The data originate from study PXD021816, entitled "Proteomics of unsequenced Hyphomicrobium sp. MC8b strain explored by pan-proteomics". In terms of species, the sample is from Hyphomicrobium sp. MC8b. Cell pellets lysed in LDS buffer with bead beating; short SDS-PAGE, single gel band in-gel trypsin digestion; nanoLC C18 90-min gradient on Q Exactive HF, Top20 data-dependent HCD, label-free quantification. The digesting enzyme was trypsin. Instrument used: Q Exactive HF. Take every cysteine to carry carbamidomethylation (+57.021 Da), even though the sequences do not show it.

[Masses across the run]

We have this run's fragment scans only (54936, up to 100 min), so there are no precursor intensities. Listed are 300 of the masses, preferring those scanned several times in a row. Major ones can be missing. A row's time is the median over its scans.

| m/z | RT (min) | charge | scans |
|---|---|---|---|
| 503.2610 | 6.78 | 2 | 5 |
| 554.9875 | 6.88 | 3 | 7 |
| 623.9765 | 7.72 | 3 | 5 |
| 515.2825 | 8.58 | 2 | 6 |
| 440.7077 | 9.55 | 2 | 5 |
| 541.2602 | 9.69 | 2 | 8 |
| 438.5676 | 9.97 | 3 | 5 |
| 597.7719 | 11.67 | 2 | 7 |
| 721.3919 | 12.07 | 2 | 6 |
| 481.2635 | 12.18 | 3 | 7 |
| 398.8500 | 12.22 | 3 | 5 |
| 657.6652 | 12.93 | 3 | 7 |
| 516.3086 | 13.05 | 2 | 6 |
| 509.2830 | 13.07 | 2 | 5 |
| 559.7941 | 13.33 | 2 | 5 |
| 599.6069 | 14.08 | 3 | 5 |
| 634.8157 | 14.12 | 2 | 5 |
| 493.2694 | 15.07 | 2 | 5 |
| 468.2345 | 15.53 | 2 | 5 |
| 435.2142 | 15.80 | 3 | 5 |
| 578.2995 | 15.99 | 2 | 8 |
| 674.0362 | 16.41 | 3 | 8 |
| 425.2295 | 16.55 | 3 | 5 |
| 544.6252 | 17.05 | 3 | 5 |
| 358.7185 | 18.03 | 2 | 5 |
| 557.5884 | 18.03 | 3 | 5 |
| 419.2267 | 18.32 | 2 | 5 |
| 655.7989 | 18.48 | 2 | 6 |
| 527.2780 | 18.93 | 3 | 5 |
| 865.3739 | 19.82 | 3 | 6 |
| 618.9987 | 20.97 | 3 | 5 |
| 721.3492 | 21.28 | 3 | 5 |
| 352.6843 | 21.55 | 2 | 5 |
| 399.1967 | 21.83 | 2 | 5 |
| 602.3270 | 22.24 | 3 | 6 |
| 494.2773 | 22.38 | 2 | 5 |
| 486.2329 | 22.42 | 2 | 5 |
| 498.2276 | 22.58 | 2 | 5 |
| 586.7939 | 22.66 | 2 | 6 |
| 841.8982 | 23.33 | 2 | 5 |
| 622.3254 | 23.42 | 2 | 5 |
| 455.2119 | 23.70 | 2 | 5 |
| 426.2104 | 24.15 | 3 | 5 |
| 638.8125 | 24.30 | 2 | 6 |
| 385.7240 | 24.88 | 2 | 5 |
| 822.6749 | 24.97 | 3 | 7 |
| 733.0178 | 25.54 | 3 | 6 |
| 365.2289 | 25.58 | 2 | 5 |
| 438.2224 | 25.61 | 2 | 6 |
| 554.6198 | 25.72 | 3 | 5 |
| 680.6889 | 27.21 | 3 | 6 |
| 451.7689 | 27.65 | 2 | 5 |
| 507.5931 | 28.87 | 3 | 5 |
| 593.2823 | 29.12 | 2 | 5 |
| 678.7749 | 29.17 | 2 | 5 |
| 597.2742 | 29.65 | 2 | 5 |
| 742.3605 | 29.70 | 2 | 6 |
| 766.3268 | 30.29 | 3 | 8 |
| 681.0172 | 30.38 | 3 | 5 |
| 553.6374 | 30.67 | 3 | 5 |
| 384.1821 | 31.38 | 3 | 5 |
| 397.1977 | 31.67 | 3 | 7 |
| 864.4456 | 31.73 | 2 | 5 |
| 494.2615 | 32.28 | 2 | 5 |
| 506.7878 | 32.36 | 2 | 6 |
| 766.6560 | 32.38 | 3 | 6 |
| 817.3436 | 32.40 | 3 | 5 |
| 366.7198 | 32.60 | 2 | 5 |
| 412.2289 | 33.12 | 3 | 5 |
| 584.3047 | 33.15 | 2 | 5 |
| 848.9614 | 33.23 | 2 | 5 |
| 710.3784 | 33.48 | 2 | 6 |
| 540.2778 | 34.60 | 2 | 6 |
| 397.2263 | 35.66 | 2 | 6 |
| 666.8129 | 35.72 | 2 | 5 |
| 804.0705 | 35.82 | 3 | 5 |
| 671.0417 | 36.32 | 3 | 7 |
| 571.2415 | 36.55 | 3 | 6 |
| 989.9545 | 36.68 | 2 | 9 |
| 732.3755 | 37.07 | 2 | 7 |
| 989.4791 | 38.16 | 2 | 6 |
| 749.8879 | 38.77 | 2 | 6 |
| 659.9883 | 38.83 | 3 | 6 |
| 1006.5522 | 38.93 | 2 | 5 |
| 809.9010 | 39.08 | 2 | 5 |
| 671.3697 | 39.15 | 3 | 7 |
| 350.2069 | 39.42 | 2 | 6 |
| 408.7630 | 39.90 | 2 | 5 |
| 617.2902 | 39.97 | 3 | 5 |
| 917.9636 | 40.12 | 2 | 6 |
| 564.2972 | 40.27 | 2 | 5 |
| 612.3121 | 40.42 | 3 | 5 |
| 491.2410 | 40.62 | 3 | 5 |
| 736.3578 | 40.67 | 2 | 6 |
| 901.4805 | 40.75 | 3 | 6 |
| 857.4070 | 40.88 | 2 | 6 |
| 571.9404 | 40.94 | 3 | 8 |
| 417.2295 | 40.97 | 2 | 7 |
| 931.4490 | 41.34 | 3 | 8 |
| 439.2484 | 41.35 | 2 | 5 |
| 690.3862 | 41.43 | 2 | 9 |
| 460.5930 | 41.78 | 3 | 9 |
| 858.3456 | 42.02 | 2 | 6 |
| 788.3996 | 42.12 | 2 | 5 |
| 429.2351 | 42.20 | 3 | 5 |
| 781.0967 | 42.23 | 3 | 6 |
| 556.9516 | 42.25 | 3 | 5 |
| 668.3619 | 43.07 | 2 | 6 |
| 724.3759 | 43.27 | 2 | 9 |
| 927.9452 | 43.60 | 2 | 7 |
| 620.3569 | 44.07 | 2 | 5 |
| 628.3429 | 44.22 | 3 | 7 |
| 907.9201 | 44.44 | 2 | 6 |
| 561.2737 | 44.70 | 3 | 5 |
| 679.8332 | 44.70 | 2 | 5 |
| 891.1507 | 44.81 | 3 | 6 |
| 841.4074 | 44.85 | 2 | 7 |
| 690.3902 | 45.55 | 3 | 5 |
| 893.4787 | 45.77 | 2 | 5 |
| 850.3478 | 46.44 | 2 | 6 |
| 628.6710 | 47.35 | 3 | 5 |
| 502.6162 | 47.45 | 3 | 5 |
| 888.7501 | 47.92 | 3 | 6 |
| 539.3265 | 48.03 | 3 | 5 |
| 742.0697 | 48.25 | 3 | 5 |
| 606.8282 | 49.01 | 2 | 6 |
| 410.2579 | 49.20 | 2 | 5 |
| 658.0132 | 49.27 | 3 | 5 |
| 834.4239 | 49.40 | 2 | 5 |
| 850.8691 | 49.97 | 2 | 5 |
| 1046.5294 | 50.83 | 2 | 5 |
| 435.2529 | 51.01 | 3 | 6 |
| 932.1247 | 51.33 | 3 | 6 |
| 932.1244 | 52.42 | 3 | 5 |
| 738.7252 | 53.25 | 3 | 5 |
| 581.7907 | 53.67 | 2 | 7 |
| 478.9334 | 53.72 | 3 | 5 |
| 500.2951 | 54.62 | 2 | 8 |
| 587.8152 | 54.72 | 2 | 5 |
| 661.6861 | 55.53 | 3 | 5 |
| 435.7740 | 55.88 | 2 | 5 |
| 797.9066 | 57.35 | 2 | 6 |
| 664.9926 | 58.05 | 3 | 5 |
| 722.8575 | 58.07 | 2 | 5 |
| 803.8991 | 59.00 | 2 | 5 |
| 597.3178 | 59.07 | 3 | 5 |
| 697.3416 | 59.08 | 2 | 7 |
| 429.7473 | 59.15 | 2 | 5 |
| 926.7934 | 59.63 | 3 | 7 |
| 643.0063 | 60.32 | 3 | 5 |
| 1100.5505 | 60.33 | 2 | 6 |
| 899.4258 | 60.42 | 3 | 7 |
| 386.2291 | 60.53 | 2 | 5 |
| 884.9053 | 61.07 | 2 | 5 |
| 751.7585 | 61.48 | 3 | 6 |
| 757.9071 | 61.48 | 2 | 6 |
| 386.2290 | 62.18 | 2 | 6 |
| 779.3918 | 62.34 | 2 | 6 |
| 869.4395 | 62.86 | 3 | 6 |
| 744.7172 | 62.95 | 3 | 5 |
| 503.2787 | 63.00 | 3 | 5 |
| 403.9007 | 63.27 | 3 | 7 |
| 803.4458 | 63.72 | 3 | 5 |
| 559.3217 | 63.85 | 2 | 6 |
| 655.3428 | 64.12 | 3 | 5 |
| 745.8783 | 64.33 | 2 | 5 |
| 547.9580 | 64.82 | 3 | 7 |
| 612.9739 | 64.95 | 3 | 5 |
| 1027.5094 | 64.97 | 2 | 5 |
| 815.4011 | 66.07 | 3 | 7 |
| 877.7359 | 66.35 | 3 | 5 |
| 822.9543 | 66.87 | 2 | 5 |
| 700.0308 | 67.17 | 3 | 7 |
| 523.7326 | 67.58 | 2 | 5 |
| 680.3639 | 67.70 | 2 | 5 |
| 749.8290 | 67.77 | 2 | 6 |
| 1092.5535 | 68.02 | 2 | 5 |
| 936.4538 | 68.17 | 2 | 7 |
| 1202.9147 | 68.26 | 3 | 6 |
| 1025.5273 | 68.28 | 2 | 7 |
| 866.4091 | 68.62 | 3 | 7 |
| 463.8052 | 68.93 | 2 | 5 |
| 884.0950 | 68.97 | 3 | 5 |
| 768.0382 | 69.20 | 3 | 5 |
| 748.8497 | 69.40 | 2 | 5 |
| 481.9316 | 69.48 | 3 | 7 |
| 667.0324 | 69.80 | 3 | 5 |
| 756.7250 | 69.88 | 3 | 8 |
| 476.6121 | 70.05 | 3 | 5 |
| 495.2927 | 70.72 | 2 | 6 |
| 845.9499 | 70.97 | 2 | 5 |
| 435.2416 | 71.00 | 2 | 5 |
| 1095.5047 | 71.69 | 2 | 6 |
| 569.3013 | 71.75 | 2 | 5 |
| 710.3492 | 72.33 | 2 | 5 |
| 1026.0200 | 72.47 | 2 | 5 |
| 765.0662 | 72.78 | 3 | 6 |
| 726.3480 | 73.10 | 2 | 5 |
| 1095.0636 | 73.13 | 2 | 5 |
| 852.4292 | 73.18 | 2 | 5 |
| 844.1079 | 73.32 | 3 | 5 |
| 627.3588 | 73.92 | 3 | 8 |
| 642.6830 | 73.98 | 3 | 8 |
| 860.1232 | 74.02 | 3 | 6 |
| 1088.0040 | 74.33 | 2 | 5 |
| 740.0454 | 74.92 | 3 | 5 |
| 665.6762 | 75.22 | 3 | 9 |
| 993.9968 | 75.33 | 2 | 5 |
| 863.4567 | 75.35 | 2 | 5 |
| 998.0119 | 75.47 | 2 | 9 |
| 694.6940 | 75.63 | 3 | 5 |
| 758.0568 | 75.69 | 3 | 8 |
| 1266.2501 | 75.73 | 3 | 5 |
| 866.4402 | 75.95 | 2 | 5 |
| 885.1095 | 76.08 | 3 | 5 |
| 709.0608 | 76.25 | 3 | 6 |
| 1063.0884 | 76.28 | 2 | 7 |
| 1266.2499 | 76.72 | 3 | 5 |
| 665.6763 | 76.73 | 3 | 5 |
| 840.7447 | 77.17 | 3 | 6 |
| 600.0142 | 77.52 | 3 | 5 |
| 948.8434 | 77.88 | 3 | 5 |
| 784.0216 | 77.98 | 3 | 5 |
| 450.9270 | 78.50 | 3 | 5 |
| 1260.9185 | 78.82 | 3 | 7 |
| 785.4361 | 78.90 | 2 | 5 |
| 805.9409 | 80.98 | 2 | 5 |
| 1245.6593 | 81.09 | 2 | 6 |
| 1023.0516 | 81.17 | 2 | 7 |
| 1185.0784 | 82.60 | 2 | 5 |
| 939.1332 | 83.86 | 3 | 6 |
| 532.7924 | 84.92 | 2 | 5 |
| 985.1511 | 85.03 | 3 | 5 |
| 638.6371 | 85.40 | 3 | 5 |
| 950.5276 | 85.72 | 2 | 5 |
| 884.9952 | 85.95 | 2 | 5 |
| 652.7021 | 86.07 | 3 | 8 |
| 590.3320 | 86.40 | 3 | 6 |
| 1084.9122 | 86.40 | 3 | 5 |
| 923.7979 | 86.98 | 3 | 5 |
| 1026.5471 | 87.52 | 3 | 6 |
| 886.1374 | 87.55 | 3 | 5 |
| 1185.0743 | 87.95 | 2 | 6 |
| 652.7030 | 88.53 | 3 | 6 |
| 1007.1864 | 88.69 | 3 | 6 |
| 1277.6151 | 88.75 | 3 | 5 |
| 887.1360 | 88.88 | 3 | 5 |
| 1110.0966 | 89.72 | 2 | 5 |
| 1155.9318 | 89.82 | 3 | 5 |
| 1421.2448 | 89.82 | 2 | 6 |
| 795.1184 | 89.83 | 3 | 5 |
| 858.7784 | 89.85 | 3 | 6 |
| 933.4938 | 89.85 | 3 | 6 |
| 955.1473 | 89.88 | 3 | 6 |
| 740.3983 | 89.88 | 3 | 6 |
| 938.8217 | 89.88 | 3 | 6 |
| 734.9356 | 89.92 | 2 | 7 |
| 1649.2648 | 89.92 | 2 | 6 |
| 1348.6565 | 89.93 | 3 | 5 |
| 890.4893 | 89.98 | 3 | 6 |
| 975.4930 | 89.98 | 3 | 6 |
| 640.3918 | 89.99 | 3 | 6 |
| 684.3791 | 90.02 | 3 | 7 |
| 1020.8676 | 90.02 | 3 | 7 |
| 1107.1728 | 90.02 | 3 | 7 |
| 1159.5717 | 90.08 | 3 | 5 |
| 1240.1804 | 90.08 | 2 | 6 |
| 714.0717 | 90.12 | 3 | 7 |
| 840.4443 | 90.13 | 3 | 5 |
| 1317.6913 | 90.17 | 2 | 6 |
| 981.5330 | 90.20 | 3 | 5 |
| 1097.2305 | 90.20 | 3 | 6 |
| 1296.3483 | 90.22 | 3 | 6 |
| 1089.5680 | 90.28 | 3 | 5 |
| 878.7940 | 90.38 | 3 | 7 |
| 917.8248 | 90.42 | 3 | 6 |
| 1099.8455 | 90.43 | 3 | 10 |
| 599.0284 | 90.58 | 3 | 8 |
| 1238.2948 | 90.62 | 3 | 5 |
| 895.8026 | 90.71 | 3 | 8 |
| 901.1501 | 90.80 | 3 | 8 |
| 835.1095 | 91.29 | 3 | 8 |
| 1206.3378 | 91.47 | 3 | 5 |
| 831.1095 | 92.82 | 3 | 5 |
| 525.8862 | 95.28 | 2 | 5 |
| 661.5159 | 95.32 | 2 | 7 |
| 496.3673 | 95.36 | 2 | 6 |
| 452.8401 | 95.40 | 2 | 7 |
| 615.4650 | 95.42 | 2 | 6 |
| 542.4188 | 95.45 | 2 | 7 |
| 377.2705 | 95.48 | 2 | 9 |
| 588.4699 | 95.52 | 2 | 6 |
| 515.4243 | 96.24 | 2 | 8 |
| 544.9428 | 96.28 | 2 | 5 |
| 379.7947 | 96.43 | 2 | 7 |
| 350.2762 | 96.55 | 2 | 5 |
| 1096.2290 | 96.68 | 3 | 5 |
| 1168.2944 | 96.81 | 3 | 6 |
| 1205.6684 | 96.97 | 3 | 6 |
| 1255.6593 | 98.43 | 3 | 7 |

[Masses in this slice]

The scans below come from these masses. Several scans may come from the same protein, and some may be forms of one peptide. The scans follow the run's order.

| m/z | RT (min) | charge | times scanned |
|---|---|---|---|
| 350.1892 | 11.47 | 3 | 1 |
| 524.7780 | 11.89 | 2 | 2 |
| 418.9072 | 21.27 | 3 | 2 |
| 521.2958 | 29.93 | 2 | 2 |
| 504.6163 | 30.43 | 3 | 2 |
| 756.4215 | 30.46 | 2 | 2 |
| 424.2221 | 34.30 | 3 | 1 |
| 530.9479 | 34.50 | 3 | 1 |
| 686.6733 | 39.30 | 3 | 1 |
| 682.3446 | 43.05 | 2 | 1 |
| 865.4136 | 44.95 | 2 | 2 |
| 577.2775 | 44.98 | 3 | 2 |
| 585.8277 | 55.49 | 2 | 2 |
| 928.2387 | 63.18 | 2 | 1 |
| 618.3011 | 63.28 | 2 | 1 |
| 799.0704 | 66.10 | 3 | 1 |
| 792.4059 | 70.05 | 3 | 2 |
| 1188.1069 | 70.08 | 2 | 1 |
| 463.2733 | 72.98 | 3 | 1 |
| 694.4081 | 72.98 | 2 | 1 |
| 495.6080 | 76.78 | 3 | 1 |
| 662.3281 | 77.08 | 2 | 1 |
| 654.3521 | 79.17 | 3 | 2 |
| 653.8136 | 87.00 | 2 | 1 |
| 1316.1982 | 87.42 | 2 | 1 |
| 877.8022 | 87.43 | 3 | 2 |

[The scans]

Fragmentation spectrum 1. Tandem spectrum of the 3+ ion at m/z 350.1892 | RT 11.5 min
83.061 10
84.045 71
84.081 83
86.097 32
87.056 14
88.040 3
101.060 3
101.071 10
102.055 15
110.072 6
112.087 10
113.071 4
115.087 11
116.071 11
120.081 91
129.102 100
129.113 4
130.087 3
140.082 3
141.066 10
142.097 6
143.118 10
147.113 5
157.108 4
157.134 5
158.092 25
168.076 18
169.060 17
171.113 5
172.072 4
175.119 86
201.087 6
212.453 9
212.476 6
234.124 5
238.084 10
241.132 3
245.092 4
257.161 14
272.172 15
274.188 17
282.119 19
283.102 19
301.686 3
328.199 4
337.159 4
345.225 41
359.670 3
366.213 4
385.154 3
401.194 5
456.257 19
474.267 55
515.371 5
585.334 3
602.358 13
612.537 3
Identified fragments:
120.08: imm F
175.12: y(1)
84.08: imm K-NH3
84.05: imm E-H2O
474.27: y(4)
345.23: y(3)
158.09: a(2)
456.26: y(4)-H2O
283.10: b(3)-NH3
282.12: b(3)-H2O
168.08: b(2)-H2O
169.06: b(2)-NH3
274.19: y(2)
102.06: imm E
257.16: y(2)-NH3
87.06: imm N
602.36: y(5)
101.07: a(1)
143.12: internal AV-CO
112.09: imm R-NH3
201.09: internal EA
171.11: internal AV
129.11: imm R
172.07: internal GN
366.21: y(6)-H2O^2+
157.11: y(1)-H2O
328.20: y(3)-NH3
301.69: y(5)^2+
585.33: y(5)-NH3
Best hit: QGNFKEAVR (very strong)

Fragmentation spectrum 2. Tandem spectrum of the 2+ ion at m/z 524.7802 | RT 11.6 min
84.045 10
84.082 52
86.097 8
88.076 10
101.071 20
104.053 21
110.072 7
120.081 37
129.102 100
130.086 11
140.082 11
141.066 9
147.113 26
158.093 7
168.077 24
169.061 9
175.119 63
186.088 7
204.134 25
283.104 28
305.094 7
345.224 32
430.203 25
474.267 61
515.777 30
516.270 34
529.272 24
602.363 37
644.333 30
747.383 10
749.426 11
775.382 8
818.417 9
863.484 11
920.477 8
Same neutral mass as scan 1, in a different charge state and at about the same time. Recurring here: that scan's y(1), y(3), y(4) and y(5).
Identified fragments:
175.12: y(1)
474.27: y(4)
84.08: imm K-NH3
120.08: imm F
602.36: y(5)
516.27: p-NH3^2+
345.22: y(3)
515.78: p-H2O^2+
283.10: b(3)-NH3
168.08: b(2)-H2O
101.07: a(1)
863.48: y(7)
749.43: y(6)
84.05: imm E-H2O
747.38: a(7)
169.06: b(2)-NH3
775.38: b(7)
920.48: y(8)
186.09: b(2)
158.09: a(2)
Best hit: QGNFKEAVR (very strong)

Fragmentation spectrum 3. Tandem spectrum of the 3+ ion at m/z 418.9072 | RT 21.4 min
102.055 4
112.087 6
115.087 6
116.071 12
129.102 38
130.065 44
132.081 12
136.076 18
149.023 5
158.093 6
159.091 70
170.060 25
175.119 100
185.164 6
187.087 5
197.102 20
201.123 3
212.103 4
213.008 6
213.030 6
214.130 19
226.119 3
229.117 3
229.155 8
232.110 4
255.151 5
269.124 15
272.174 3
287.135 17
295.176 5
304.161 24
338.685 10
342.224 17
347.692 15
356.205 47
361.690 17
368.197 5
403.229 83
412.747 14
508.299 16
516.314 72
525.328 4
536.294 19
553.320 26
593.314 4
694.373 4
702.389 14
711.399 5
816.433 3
Identified fragments:
175.12: y(1)
403.23: y(3)
516.31: y(4)
159.09: imm W
553.32: b(5)
304.16: y(2)
197.10: b(2)-NH3
536.29: b(5)-NH3
214.13: b(2)
342.22: b(3)
287.14: y(2)-NH3
361.69: b(6)-NH3^2+
702.39: y(5)
158.09: y(1)-NH3
112.09: imm R-NH3
102.06: imm E
525.33: a(5)
212.10: internal PN
201.12: internal VE-CO
229.12: internal VE
816.43: y(6)
Best hit: GRKPNWLVER (very strong)

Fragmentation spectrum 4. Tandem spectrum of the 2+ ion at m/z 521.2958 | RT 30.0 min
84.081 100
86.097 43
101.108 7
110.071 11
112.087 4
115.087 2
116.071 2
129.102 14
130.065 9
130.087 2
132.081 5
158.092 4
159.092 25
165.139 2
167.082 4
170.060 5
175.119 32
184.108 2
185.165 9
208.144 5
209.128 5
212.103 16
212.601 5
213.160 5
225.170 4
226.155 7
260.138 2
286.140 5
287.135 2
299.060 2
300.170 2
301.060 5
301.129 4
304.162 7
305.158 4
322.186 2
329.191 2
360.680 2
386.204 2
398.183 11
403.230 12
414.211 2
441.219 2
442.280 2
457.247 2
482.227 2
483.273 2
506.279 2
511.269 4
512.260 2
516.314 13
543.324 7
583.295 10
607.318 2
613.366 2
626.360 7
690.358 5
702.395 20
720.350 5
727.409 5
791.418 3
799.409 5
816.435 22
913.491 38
Compared with scan 3, the neutral mass is about 213.12 Da lighter. Recurring here: scan 3's y(1), y(2), y(3), y(4), y(5) and y(6).
Identified fragments:
84.08: imm K-NH3
86.10: imm L/I
913.49: y(7)
175.12: y(1)
159.09: imm W
816.44: y(6)
702.40: y(5)
212.10: internal PN
516.31: y(4)
403.23: y(3)
398.18: internal PNW
185.17: internal LV-CO
304.16: y(2)
226.16: b(2)
101.11: a(1)
799.41: y(6)-NH3
213.16: internal LV
208.14: b(2)-H2O
209.13: b(2)-NH3
158.09: y(1)-NH3
511.27: internal PNWL
301.13: internal NW
112.09: imm R-NH3
386.20: y(3)-NH3
457.25: y(7)^2+
322.19: b(3)-H2O
287.14: y(2)-NH3
184.11: internal PN-CO
414.21: internal NWL
300.17: internal WL
Best hit: KPNWLVER (very strong)

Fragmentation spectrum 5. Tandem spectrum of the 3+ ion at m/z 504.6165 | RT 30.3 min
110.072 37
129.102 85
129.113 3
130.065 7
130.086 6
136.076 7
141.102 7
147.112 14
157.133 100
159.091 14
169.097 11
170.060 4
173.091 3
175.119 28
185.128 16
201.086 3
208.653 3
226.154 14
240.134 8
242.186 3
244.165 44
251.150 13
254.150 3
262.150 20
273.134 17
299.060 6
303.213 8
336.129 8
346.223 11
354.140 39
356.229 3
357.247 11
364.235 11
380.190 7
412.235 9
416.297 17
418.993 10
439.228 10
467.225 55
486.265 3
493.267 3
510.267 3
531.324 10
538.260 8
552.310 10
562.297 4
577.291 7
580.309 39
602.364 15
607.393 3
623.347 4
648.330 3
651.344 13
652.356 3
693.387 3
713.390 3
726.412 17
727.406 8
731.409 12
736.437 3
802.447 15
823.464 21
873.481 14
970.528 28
Identified fragments:
175.12: y(1)
970.53: y(9)
416.30: y(3)
602.36: y(5)
802.45: y(7)
873.48: y(8)
159.09: imm W
731.41: y(6)
531.32: y(4)
303.21: y(2)
129.11: imm R
242.19: b(2)
208.65: y(3)^2+
356.23: b(3)
713.39: y(6)-H2O
Best hit: LKNWPAAEADLKR (very strong)

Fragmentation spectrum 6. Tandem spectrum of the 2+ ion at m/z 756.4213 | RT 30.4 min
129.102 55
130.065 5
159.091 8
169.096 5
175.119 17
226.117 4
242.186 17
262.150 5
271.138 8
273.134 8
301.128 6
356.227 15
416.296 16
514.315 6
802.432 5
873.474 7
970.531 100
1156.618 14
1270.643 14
Same neutral mass as scan 5, at another charge and at about the same time. The peaks in common include scan 5's b(2), b(3), y(1), y(3), y(7), y(8) and y(9).
Identified fragments:
970.53: y(9)
242.19: b(2)
175.12: y(1)
416.30: y(3)
356.23: b(3)
1270.64: y(11)
1156.62: y(10)
273.13: internal NW-CO
159.09: imm W
873.47: y(8)
301.13: internal NW
169.10: internal PA
802.43: y(7)
Best hit: LKNWPAAEADLKR (very strong)

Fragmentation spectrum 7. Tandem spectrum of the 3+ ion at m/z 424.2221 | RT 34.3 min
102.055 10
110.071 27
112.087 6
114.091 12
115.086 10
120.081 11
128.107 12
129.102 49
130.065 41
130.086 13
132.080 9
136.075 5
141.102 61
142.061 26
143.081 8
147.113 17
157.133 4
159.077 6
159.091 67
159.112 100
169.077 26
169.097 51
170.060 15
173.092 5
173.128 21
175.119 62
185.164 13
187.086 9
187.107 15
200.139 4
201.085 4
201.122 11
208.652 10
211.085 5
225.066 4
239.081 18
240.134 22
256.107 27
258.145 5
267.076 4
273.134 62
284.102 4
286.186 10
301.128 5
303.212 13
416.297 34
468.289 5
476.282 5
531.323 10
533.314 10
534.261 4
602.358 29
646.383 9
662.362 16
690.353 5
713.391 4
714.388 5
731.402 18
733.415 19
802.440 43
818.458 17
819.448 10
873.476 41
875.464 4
Against scan 5, the neutral mass is about 241.18 Da lighter. The peaks in common include that scan's y(2), y(3), y(3)^2+, y(4), y(5), y(6), y(7) and y(8).
Identified fragments:
159.09: imm W
175.12: y(1)
273.13: a(2)
802.44: y(7)
873.48: y(8)
416.30: y(3)
602.36: y(5)
240.13: internal PAA
731.40: y(6)
303.21: y(2)
208.65: y(3)^2+
531.32: y(4)
102.06: imm E
286.19: y(2)-NH3
112.09: imm R-NH3
301.13: b(2)
284.10: b(2)-NH3
200.14: y(3)-NH3^2+
713.39: y(6)-H2O
Best hit: NWPAAEADLKR (very strong)

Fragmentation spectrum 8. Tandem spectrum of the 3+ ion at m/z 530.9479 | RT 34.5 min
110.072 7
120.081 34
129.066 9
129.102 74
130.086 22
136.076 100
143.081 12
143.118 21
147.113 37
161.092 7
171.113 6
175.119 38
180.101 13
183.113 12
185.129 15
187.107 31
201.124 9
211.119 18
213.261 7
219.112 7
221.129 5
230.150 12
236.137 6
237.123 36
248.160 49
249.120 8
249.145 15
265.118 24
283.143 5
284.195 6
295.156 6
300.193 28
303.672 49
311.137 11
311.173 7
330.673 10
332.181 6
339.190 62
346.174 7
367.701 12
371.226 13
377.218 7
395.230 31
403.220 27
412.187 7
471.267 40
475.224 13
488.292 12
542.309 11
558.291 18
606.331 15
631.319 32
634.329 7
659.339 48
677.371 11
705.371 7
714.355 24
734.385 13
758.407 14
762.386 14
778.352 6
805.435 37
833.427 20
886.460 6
Identified fragments:
136.08: imm Y
129.10: y(1)-H2O
248.16: y(2)
659.34: y(5)
471.27: b(4)
805.44: a(8)
147.11: y(1)
237.12: internal TY-CO
120.08: imm F
395.23: y(3)
265.12: internal TY
714.36: b(13)-NH3^2+
130.09: y(1)-NH3
143.12: internal AV-CO
833.43: b(8)
211.12: b(2)-NH3
558.29: y(4)
606.33: a(5)
758.41: y(6)
762.39: b(7)
230.15: y(2)-H2O
183.11: internal VT-H2O
311.14: internal YF
677.37: a(6)
129.07: internal AG
201.12: internal VT
634.33: b(5)
377.22: y(3)-H2O
705.37: b(6)
412.19: internal TYF
886.46: y(8)
236.14: b(4)^2+
171.11: internal AV
283.14: internal YF-CO
Best hit: ARKDYAGAVTYFTK (very strong)

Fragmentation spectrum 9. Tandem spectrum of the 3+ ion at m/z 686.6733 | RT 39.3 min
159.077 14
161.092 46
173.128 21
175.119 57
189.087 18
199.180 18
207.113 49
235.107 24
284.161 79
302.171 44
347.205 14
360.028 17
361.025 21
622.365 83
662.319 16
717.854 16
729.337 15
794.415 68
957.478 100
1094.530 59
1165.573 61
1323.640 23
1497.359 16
Identified fragments:
957.48: y(8)
622.37: y(5)
284.16: b(3)-H2O
794.42: y(7)
1165.57: y(10)
1094.53: y(9)
175.12: y(1)
207.11: internal AY-CO
161.09: a(2)
302.17: b(3)
235.11: internal AY
1323.64: y(12)
189.09: b(2)
662.32: y(12)^2+
347.21: y(3)
159.08: internal SA
Best hit: TSLAYAQSAAHYGDFKTAR (very strong)

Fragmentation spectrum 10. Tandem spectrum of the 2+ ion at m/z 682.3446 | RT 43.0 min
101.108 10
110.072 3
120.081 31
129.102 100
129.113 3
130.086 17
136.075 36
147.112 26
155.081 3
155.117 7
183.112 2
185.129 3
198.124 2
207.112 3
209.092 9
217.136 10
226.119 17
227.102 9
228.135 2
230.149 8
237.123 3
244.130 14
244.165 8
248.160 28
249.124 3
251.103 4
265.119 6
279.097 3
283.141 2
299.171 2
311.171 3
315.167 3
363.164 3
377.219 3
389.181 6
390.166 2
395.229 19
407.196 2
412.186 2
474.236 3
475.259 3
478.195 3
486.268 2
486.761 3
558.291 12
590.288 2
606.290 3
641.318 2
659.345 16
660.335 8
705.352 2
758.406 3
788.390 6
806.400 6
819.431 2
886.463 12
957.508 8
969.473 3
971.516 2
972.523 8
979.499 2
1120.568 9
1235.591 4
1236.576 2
Relative to scan 8, the neutral mass is about 227.15 Da lighter. The peaks in common include scan 8's y(1), y(2), y(3), y(4), y(5), y(6) and y(8). Shifted by that mass: that scan's b(8) to 606.29 (b(6) here).
Identified fragments:
129.10: y(1)-H2O
136.08: imm Y
120.08: imm F
248.16: y(2)
147.11: y(1)
395.23: y(3)
130.09: y(1)-NH3
226.12: b(2)-H2O
659.35: y(5)
244.13: b(2)
558.29: y(4)
886.46: y(8)
101.11: a(1)
227.10: b(2)-NH3
1120.57: y(10)
230.15: y(2)-H2O
957.51: y(9)
265.12: internal TY
806.40: b(8)
389.18: b(3)-H2O
788.39: b(8)-H2O
251.10: internal DY-CO
1235.59: y(11)
363.16: internal YAGA
237.12: internal TY-CO
279.10: internal DY
758.41: y(6)
249.12: internal FT
606.29: b(6)
969.47: b(9)
377.22: y(3)-H2O
390.17: b(3)-NH3
705.35: b(7)
412.19: internal TYF
641.32: y(5)-H2O
228.14: internal GAV
407.20: b(3)
299.17: internal AGAV
Best hit: KDYAGAVTYFTK (strong)

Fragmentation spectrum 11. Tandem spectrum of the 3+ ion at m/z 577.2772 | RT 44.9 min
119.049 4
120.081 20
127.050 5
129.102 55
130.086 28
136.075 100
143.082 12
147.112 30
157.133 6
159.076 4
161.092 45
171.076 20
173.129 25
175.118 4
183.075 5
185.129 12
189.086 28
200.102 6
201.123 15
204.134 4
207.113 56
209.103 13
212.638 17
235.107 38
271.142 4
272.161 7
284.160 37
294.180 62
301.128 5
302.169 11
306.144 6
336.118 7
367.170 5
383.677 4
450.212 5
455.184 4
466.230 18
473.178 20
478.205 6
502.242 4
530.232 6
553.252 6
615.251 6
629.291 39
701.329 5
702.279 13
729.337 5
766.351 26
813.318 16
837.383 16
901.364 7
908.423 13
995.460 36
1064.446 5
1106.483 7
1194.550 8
Relative to scan 9, the neutral mass is about 328.19 Da lighter. Recurring here: that scan's b(2) and b(3). Shifted by that mass: scan 9's y(5) to 294.18 (y(2) here), y(7) to 466.23 (y(4) here), y(8) to 629.29 (y(5) here), y(9) to 766.35 (y(6) here), y(10) to 837.38 (y(7) here).
Identified fragments:
136.08: imm Y
294.18: y(2)
207.11: internal AY-CO
129.10: y(1)-H2O
161.09: a(2)
629.29: y(5)
235.11: internal AY
284.16: b(3)-H2O
995.46: y(9)
147.11: y(1)
130.09: y(1)-NH3
189.09: b(2)
766.35: y(6)
173.13: internal SL-CO
473.18: internal HYGD
120.08: imm F
171.08: b(2)-H2O
466.23: y(4)
837.38: y(7)
201.12: internal SL
209.10: internal AH
908.42: y(8)
185.13: internal LA
143.08: internal AA
302.17: b(3)
1194.55: y(11)
336.12: internal YGD
1106.48: y(10)-NH3
272.16: internal SLA
157.13: internal LA-CO
200.10: internal AQ
306.14: y(5)-H2O^2+
553.25: y(10)-H2O^2+
367.17: internal SAAH
301.13: internal HY
383.68: y(6)^2+
159.08: internal SA
Best hit: TSLAYAQSAAHYGDFK (very strong)

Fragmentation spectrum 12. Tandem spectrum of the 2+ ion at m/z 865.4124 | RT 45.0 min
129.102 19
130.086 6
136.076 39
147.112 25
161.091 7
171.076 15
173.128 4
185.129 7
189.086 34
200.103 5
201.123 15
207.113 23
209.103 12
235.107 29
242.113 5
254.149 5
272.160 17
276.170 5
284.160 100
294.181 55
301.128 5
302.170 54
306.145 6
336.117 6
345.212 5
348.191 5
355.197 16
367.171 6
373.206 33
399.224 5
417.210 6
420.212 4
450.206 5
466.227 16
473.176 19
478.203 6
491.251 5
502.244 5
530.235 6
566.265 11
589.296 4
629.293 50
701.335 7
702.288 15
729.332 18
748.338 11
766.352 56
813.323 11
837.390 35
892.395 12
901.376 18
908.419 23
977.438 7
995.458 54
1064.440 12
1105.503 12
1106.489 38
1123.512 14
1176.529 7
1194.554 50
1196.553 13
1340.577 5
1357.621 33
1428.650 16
The same neutral mass as scan 11, at another charge and at about the same time. The peaks in common include scan 11's y(2), y(4), y(5), y(6), y(7), y(8), y(9) and y(11).
Identified fragments:
284.16: b(3)-H2O
766.35: y(6)
294.18: y(2)
302.17: b(3)
995.46: y(9)
629.29: y(5)
1194.55: y(11)
136.08: imm Y
1106.49: y(10)-NH3
837.39: y(7)
189.09: b(2)
1357.62: y(12)
373.21: b(4)
235.11: internal AY
147.11: y(1)
908.42: y(8)
207.11: internal AY-CO
129.10: y(1)-H2O
473.18: internal HYGD
272.16: internal SLA
355.20: b(4)-H2O
1428.65: y(13)
466.23: y(4)
201.12: internal SL
171.08: b(2)-H2O
1123.51: y(10)
1105.50: y(10)-H2O
209.10: internal AH
748.34: y(6)-H2O
161.09: a(2)
185.13: internal LA
1176.53: y(11)-H2O
977.44: y(9)-H2O
367.17: internal SAAH
336.12: internal YGD
130.09: y(1)-NH3
306.15: internal AYA
254.15: internal SLA-H2O
301.13: internal HY
200.10: internal AQ
276.17: y(2)-H2O
1340.58: y(12)-NH3
345.21: a(4)
348.19: internal LAY
589.30: b(6)-H2O
173.13: internal SL-CO
Best hit: TSLAYAQSAAHYGDFK (very strong)

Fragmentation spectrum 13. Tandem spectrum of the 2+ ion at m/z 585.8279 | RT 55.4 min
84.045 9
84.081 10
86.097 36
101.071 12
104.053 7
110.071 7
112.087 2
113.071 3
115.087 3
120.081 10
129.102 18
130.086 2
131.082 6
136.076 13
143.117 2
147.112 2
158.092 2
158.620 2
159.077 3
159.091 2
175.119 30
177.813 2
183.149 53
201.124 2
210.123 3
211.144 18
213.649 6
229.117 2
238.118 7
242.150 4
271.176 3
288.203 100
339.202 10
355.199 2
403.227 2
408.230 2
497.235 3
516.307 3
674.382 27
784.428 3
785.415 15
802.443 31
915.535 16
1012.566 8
Identified fragments:
288.20: y(2)
183.15: internal PL-CO
86.10: imm L/I
802.44: y(7)
175.12: y(1)
674.38: y(6)
211.14: internal PL
915.54: y(8)
785.42: y(7)-NH3
101.07: imm Q
339.20: internal PLQ
84.05: imm Q-NH3
1012.57: y(9)
238.12: b(3)-H2O
131.08: a(2)
242.15: internal LQ
271.18: y(2)-NH3
784.43: y(7)-H2O
159.08: b(2)
516.31: y(4)
112.09: imm R-NH3
403.23: y(3)
158.09: y(1)-NH3
201.12: internal ID-CO
229.12: internal ID
Best hit: GTPLQSAIDIR (very strong)

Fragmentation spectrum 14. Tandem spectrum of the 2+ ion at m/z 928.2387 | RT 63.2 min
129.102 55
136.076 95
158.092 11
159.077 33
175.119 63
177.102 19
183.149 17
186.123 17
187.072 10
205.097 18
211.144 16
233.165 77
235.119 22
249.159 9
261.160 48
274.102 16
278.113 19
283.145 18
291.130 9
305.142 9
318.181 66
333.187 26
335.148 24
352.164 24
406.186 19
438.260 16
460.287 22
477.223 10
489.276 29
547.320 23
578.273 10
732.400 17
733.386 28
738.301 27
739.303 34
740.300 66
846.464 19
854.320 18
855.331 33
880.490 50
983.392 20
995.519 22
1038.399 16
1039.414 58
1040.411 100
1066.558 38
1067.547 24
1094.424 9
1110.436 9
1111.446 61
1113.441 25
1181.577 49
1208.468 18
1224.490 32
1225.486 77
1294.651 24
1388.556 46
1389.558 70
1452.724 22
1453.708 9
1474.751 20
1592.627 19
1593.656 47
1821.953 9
Identified fragments: -
Best hit: unidentified
Part of the spectrum fits: TGDQGTIDADGYITITGR/2 at m/z 927.45, with b(2) 159.08, y(1) 175.12, b(3) 274.10, y(3) 333.19, y(5) 547.32, y(8) 880.49, y(9) 995.52, y(10) 1066.56, y(11) 1181.58, y(14) 1452.72

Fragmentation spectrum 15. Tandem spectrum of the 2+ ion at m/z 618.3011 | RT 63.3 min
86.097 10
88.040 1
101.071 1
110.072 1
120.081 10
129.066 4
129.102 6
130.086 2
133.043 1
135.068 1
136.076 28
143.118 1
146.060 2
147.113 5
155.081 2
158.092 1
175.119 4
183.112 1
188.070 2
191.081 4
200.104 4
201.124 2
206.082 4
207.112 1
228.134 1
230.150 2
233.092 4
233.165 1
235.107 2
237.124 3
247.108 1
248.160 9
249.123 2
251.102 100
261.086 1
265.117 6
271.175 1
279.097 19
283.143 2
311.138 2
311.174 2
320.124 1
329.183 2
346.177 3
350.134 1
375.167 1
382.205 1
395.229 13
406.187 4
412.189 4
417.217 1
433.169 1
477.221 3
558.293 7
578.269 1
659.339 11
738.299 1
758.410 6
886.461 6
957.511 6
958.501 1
Against scan 10, this peptide measures about 128.09 Da lighter. Shared peaks include scan 10's y(1), y(2), y(3), y(4), y(5), y(6), y(8) and y(9).
Identified fragments:
251.10: a(2)
136.08: imm Y
279.10: b(2)
395.23: y(3)
659.34: y(5)
120.08: imm F
248.16: y(2)
558.29: y(4)
129.10: y(1)-H2O
886.46: y(8)
957.51: y(9)
265.12: internal TY
758.41: y(6)
147.11: y(1)
200.10: internal AGA
129.07: internal AG
412.19: internal TYF
237.12: internal TY-CO
130.09: y(1)-NH3
249.12: internal FT
230.15: y(2)-H2O
201.12: internal VT
283.14: internal YF-CO
235.11: internal YA
329.18: internal GAVT
311.14: internal YF
261.09: b(2)-H2O
88.04: a(1)
207.11: internal YA-CO
350.13: b(3)
183.11: internal VT-H2O
247.11: internal TY-H2O
101.07: internal AG-CO
228.13: internal GAV
Best hit: DYAGAVTYFTK (very strong)
Probable co-eluting peptide: IFGFYNAGQDCTAACR/3 at m/z 617.60, with y(1) 175.12, y(3) 406.19, y(4) 477.22, y(5) 578.27, y(6) 738.30

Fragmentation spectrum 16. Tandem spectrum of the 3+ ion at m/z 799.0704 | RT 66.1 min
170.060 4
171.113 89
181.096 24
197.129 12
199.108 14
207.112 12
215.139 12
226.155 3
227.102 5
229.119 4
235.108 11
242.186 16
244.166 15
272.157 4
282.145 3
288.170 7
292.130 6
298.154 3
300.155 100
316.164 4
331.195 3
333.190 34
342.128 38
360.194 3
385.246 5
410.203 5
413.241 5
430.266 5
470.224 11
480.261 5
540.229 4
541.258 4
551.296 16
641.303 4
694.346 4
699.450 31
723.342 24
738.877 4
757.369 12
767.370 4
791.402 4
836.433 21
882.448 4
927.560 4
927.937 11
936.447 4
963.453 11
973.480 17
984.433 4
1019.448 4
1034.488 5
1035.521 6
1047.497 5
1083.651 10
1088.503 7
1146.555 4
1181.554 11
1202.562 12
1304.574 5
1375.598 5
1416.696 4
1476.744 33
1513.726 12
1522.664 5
Identified fragments:
300.16: b(3)
171.11: b(2)
342.13: internal PED
333.19: y(2)
723.34: y(6)
181.10: internal PT-H2O
836.43: y(7)
973.48: y(8)
551.30: y(4)
242.19: internal IK
199.11: internal PT
197.13: internal TL-H2O
215.14: internal TL
1202.56: y(10)
1513.73: y(13)
757.37: y(13)^2+
927.94: y(16)^2+
470.22: internal KPED
1088.50: y(9)
410.20: y(7)-NH3^2+
413.24: b(4)
480.26: y(3)
227.10: internal PE
385.25: a(4)
541.26: internal PTLND
229.12: internal VE
882.45: b(8)
316.16: y(2)-NH3
1416.70: y(12)
540.23: internal PEDPT
272.16: a(3)
226.16: internal KP
282.15: b(3)-H2O
Best hit: AVEIKPEDPTLNDHLGDAFWK (very strong)

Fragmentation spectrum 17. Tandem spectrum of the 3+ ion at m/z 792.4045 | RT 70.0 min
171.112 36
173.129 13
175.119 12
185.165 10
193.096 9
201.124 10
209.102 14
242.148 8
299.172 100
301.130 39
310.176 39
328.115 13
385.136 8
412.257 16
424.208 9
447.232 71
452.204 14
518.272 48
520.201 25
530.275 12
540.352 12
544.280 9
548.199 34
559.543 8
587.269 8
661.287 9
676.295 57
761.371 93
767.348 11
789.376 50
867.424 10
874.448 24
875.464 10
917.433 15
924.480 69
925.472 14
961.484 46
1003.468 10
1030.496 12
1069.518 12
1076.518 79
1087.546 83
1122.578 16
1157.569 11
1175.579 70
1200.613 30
Identified fragments:
299.17: b(3)
761.37: y(6)
1087.55: b(10)
1076.52: y(9)
447.23: y(3)
1175.58: y(10)
924.48: b(9)
518.27: y(4)
961.48: y(8)
310.18: y(2)
301.13: internal HY
171.11: b(2)
548.20: internal PDDGY
1200.61: b(11)
874.45: y(7)
412.26: b(4)
452.20: internal GWAH
209.10: internal AH
173.13: internal SL-CO
328.12: internal PDD
1069.52: b(10)-H2O
540.35: b(5)
1030.50: y(18)-NH3^2+
1157.57: y(10)-H2O
201.12: internal SL
544.28: b(10)^2+
661.29: internal PDDGYI
242.15: internal QL
385.14: internal PDDG
Best hit: AVQLKPDDGYIVDSLGWAHYK (very strong)

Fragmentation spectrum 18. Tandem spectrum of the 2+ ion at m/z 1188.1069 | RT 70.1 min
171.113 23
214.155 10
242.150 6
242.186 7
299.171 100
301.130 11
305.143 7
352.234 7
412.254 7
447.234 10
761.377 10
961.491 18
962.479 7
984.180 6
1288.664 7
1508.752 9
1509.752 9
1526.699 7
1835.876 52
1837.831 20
Same neutral mass as scan 17, in a different charge state and at about the same time. The peaks in common include that scan's b(2), b(3), b(4), y(3), y(6) and y(8).
Identified fragments:
299.17: b(3)
171.11: b(2)
961.49: y(8)
301.13: internal HY
761.38: y(6)
447.23: y(3)
214.16: internal QL-CO
1509.75: y(13) iso1
1508.75: y(13)
242.19: internal LK
1288.66: y(11)
412.25: b(4)
242.15: internal QL
Best hit: AVQLKPDDGYIVDSLGWAHYK (strong)

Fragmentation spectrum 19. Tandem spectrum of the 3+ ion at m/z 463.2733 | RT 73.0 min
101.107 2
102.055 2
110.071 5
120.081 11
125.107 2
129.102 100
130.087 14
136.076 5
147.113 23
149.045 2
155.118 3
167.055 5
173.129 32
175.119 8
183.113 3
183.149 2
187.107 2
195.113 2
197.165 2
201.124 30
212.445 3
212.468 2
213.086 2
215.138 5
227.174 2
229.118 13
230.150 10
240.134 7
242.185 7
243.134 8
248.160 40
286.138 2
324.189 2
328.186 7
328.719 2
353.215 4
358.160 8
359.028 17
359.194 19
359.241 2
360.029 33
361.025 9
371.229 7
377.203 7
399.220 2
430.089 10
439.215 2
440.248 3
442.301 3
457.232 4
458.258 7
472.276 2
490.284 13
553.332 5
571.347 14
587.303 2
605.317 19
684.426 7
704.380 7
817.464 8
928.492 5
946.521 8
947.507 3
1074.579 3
Identified fragments: -
Best hit: not identified

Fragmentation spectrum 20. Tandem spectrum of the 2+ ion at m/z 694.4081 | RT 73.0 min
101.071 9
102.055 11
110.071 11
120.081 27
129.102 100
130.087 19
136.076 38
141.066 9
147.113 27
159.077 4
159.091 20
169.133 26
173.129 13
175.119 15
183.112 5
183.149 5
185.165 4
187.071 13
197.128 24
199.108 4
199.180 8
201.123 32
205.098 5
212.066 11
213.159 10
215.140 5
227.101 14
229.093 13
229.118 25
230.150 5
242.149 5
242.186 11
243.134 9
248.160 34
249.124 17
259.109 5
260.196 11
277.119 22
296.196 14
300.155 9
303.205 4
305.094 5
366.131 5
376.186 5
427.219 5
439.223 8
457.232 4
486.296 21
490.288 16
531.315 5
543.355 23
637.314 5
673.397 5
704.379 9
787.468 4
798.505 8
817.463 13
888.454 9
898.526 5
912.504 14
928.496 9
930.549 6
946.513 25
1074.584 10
Identified fragments: -
Best hit: no reliable match

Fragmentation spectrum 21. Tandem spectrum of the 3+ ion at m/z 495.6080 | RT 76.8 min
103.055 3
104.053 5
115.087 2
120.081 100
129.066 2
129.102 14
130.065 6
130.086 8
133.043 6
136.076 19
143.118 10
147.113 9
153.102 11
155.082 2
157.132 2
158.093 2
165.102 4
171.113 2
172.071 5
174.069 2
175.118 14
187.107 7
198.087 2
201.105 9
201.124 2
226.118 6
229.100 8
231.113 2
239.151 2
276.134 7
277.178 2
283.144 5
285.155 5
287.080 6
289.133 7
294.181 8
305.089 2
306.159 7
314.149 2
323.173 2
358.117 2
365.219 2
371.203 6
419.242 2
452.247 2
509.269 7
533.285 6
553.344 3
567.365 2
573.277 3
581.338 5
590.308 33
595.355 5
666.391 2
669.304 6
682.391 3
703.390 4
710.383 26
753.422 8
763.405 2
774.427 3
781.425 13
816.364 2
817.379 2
Identified fragments:
590.31: y(5)
710.38: b(6)
175.12: y(1)
781.43: b(7)
753.42: a(7)
187.11: a(2)
306.16: y(2)
289.13: y(2)-NH3
533.29: y(4)
371.20: b(3)
226.12: b(4)-NH3^2+
104.05: imm M
581.34: b(5)
285.16: internal LGN
703.39: y(6)
774.43: y(7)
682.39: a(6)
573.28: y(5)-NH3
553.34: a(5)
419.24: y(3)
158.09: y(1)-NH3
763.41: b(7)-H2O
Best hit: DVRPLEALGNIMR selected as M+1 (very strong)

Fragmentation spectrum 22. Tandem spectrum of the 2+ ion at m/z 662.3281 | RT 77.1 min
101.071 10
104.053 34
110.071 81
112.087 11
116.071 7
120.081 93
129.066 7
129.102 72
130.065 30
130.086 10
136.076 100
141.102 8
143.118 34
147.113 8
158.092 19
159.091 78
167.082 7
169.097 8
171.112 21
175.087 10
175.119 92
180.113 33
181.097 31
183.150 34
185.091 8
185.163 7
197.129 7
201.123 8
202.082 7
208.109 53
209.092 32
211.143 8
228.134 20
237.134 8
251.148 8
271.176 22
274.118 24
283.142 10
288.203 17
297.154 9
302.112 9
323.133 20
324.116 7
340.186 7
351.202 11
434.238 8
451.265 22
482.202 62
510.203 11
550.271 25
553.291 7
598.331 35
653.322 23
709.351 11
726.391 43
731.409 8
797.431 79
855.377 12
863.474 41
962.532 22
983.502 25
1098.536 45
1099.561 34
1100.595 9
Identified fragments:
136.08: imm Y
120.08: imm F
175.12: y(1)
797.43: y(6)
159.09: imm W
208.11: b(2)-H2O
1098.54: y(8)
726.39: y(5)
598.33: y(4)
209.09: b(2)-NH3
983.50: y(7)
274.12: internal DW-CO
653.32: p-H2O^2+
271.18: y(2)-NH3
451.27: y(3)
323.13: b(3)-H2O
158.09: y(1)-NH3
288.20: y(2)
855.38: b(7)-H2O
510.20: b(4)-NH3
112.09: imm R-NH3
101.07: a(1)
302.11: internal DW
434.24: y(3)-NH3
324.12: b(3)-NH3
Best hit: QPDWAQFYLR (very strong)

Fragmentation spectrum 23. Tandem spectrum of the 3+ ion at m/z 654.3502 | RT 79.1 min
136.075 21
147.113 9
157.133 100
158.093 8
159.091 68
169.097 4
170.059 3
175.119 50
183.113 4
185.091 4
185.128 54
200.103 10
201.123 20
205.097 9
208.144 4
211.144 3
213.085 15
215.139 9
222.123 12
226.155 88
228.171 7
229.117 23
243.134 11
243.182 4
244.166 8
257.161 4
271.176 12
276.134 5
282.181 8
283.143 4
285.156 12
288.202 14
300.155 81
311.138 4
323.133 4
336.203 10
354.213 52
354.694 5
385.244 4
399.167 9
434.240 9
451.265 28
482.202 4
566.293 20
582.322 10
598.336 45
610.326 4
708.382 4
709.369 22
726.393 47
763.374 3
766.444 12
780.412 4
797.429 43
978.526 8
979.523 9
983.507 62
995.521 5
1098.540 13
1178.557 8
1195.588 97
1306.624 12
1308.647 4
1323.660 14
Compared with scan 22, the neutral mass is about 637.39 Da heavier. Shared peaks include that scan's y(1), y(2), y(3), y(4), y(5), y(6), y(7) and y(8).
Identified fragments:
157.13: a(2)
1195.59: y(9)
226.16: internal PK
300.16: b(3)
159.09: imm W
983.51: y(7)
185.13: b(2)
354.21: internal PKQ
175.12: y(1)
726.39: y(5)
598.34: y(4)
797.43: y(6)
451.27: y(3)
229.12: internal LD
709.37: y(5)-NH3
136.08: imm Y
566.29: internal PKQPD
201.12: internal LD-CO
213.09: internal PD
288.20: y(2)
1098.54: y(8)
766.44: b(7)
271.18: y(2)-NH3
1306.62: y(10)-NH3
200.10: internal AQ
434.24: y(3)-NH3
399.17: internal PDW
979.52: b(9) iso1
1178.56: y(9)-NH3
978.53: b(9)
158.09: y(1)-NH3
276.13: internal QF
185.09: internal PD-CO
283.14: internal FY-CO
257.16: internal KQ
311.14: internal FY
211.14: internal LP
Best hit: ALDLPKQPDWAQFYLR (very strong)

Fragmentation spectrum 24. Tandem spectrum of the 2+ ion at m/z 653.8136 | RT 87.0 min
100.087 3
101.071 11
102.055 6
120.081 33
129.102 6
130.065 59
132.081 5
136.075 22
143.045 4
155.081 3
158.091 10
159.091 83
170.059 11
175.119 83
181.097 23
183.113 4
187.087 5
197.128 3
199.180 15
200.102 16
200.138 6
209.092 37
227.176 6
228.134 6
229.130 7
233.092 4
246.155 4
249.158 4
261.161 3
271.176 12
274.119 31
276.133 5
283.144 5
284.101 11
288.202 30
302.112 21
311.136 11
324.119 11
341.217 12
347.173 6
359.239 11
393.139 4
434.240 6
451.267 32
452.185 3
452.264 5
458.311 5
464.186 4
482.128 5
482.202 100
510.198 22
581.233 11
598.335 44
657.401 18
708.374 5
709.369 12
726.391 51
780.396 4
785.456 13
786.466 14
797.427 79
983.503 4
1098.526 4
Relative to scan 22, the neutral mass is about 17.03 Da lighter. Recurring here: scan 22's y(1), y(2), y(3), y(4), y(5), y(6), y(7) and y(8).
Identified fragments:
482.20: a(4)
175.12: y(1)
159.09: imm W
797.43: y(6)
726.39: y(5)
598.34: y(4)
209.09: b(2)
120.08: imm F
451.27: y(3)
274.12: internal DW-CO
288.20: y(2)
181.10: a(2)
510.20: b(4)
136.08: imm Y
302.11: internal DW
200.10: internal AQ
271.18: y(2)-NH3
709.37: y(5)-NH3
311.14: internal FY
101.07: imm Q
581.23: b(5)
324.12: b(3)
158.09: y(1)-NH3
347.17: internal AQF
434.24: y(3)-NH3
276.13: internal QF
283.14: internal FY-CO
1098.53: y(8)
983.50: y(7)
780.40: y(6)-NH3
Best hit: [Gln->pyro-Glu]-QPDWAQFYLR (very strong)
Probable co-eluting peptide: ILNIFEGAAEIQAQVIAR/3 at m/z 652.70, with b(2) 227.18, y(2) 246.16, b(3) 341.22, y(3) 359.24, y(6) 657.40, y(7) 785.46

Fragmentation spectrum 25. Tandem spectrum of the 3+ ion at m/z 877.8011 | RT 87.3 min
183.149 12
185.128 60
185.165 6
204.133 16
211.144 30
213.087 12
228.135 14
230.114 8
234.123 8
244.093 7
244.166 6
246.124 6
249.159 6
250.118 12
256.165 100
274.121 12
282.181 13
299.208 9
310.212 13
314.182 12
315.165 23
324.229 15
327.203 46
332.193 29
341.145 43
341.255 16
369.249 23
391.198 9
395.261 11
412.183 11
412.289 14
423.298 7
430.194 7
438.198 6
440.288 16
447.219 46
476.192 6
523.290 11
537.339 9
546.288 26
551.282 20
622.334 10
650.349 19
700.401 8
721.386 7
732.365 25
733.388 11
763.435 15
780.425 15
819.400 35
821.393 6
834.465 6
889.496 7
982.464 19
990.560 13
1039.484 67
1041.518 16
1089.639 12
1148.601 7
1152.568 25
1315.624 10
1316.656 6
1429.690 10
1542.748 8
Identified fragments:
256.17: b(3)
1039.48: y(9)
185.13: b(2)
327.20: internal VLN
447.22: y(4)
341.15: internal PDQ
819.40: y(7)
211.14: internal PL
332.19: y(3)
546.29: y(5)
1152.57: y(10)
732.37: y(6)
315.17: y(3)-NH3
369.25: b(4)
551.28: internal PDQPL
982.46: y(8)
650.35: internal PDQPLV
341.26: a(4)
440.29: b(5)
204.13: y(2)
780.43: b(8)
412.29: a(5)
228.14: internal LN
310.21: internal PLV
282.18: internal LAP
990.56: b(10)
314.18: y(3)-H2O
213.09: internal PD
1089.64: b(11)
183.15: internal PL-CO
412.18: internal APDQ
1315.62: y(11)
537.34: b(6)
391.20: internal LNY
1542.75: y(13)
700.40: internal PLVLNY
423.30: internal PLVL
244.09: internal DQ
430.19: y(4)-NH3
438.20: internal PDQP
Best hit: ALALAPDQPLVLNYLGYSWVDQGK (very strong)

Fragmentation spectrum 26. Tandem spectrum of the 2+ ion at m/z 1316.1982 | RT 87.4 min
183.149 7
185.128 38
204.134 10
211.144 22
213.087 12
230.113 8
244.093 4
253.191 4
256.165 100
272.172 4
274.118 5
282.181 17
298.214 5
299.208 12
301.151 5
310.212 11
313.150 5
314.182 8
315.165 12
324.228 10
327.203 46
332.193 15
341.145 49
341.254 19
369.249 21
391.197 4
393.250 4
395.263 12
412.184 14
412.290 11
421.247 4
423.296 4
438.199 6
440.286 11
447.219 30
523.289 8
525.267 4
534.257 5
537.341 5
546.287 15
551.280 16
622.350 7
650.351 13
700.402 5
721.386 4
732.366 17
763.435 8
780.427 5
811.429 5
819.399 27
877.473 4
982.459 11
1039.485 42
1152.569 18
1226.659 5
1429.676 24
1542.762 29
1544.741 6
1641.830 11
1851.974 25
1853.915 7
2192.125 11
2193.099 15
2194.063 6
The same neutral mass as scan 25, in a different charge state and at about the same time. The peaks in common include scan 25's y(4), y(5), y(6), y(7), y(8), y(9), y(10) and y(13).
Identified fragments:
256.17: b(3)
341.15: internal PDQ
327.20: internal VLN
1039.49: y(9)
185.13: b(2)
447.22: y(4)
1542.76: y(13)
819.40: y(7)
1851.97: y(16)
1429.68: y(12)
211.14: internal PL
369.25: b(4)
341.25: a(4)
1152.57: y(10)
282.18: internal LAP
732.37: y(6)
551.28: internal PDQPL
332.19: y(3)
546.29: y(5)
412.18: internal APDQ
650.35: internal PDQPLV
213.09: internal PD
315.17: y(3)-NH3
412.29: a(5)
440.29: b(5)
1641.83: y(14)
982.46: y(8)
310.21: internal PLV
204.13: y(2)
314.18: y(3)-H2O
183.15: internal PL-CO
438.20: internal PDQP
537.34: b(6)
780.43: b(8)
700.40: internal PLVLNY
298.21: internal LAL
274.12: internal SW
391.20: internal LNY
423.30: internal PLVL
877.47: b(9)
244.09: internal DQ
Best hit: ALALAPDQPLVLNYLGYSWVDQGK (very strong)

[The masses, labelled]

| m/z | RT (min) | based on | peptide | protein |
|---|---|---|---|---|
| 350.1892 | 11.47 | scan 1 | QGNFKEAVR | Tetratricopeptide repeat-containing protein (A0A1I7NQG7) |
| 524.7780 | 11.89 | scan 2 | QGNFKEAVR | Tetratricopeptide repeat-containing protein (A0A1I7NQG7) |
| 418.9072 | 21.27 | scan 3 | GRKPNWLVER | DNA-binding protein H-NS (A0A1I7MYD3) |
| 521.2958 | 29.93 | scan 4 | KPNWLVER | DNA-binding protein H-NS (A0A1I7MYD3) |
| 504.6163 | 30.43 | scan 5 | LKNWPAAEADLKR | Tetratricopeptide repeat-containing protein (A0A1I7NQG7) |
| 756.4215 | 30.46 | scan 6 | LKNWPAAEADLKR | Tetratricopeptide repeat-containing protein (A0A1I7NQG7) |
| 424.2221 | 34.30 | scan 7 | NWPAAEADLKR | Tetratricopeptide repeat-containing protein (A0A1I7NQG7) |
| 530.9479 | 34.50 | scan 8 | ARKDYAGAVTYFTK | Tetratricopeptide repeat-containing protein (A0A1I7NQG7) |
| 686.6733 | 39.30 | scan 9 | TSLAYAQSAAHYGDFKTAR | Tetratricopeptide repeat-containing protein (A0A1I7NQG7) |
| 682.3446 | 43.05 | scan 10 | KDYAGAVTYFTK | Tetratricopeptide repeat-containing protein (A0A1I7NQG7) |
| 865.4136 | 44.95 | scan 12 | TSLAYAQSAAHYGDFK | Tetratricopeptide repeat-containing protein (A0A1I7NQG7) |
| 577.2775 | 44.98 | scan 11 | TSLAYAQSAAHYGDFK | Tetratricopeptide repeat-containing protein (A0A1I7NQG7) |
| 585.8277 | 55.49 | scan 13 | GTPLQSAIDIR | Tetratricopeptide repeat-containing protein (A0A1I7NQG7) |
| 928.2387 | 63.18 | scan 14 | no label | - |
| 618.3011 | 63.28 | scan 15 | DYAGAVTYFTK | Tetratricopeptide repeat-containing protein (A0A1I7NQG7) |
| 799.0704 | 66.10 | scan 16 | AVEIKPEDPTLNDHLGDAFWK | Tetratricopeptide repeat-containing protein (A0A1I7NQG7) |
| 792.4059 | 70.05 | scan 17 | AVQLKPDDGYIVDSLGWAHYK | Tetratricopeptide repeat-containing protein (A0A1I7NQG7) |
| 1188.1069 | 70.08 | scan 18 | AVQLKPDDGYIVDSLGWAHYK | Tetratricopeptide repeat-containing protein (A0A1I7NQG7) |
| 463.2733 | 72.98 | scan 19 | no label | - |
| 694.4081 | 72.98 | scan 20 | no label | - |
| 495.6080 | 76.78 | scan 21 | DVRPLEALGNIMR selected as M+1 | Tetratricopeptide repeat-containing protein (A0A1I7NQG7) |
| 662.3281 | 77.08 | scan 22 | QPDWAQFYLR | Tetratricopeptide repeat-containing protein (A0A1I7NQG7) |
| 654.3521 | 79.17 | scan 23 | ALDLPKQPDWAQFYLR | Tetratricopeptide repeat-containing protein (A0A1I7NQG7) |
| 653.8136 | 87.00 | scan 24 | [Gln->pyro-Glu]-QPDWAQFYLR | Tetratricopeptide repeat-containing protein (A0A1I7NQG7) |
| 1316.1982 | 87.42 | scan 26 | ALALAPDQPLVLNYLGYSWVDQGK | Tetratricopeptide repeat-containing protein (A0A1I7NQG7) |
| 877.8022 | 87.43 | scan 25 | ALALAPDQPLVLNYLGYSWVDQGK | Tetratricopeptide repeat-containing protein (A0A1I7NQG7) |

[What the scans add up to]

- Scans 1, 2, 5, 6, 7, 8, 9, 10, 11, 12, 13, 15, 16, 17, 18, 21, 22, 23, 24, 25 and 26: 15 peptides of Tetratricopeptide repeat-containing protein (SAMN04488557_2848, A0A1I7NQG7, Hyphomicrobium facile). These scans cover residues 169-184, 217-235, 341-351, 379-405, 431-467, 479-508 and 513-533 of its 606 residues.
- Scans 3 and 4: 2 peptides of DNA-binding protein H-NS (SAMN04488557_0736, A0A1I7MYD3, Hyphomicrobium facile). These scans cover residues 94-103 of its 115 residues.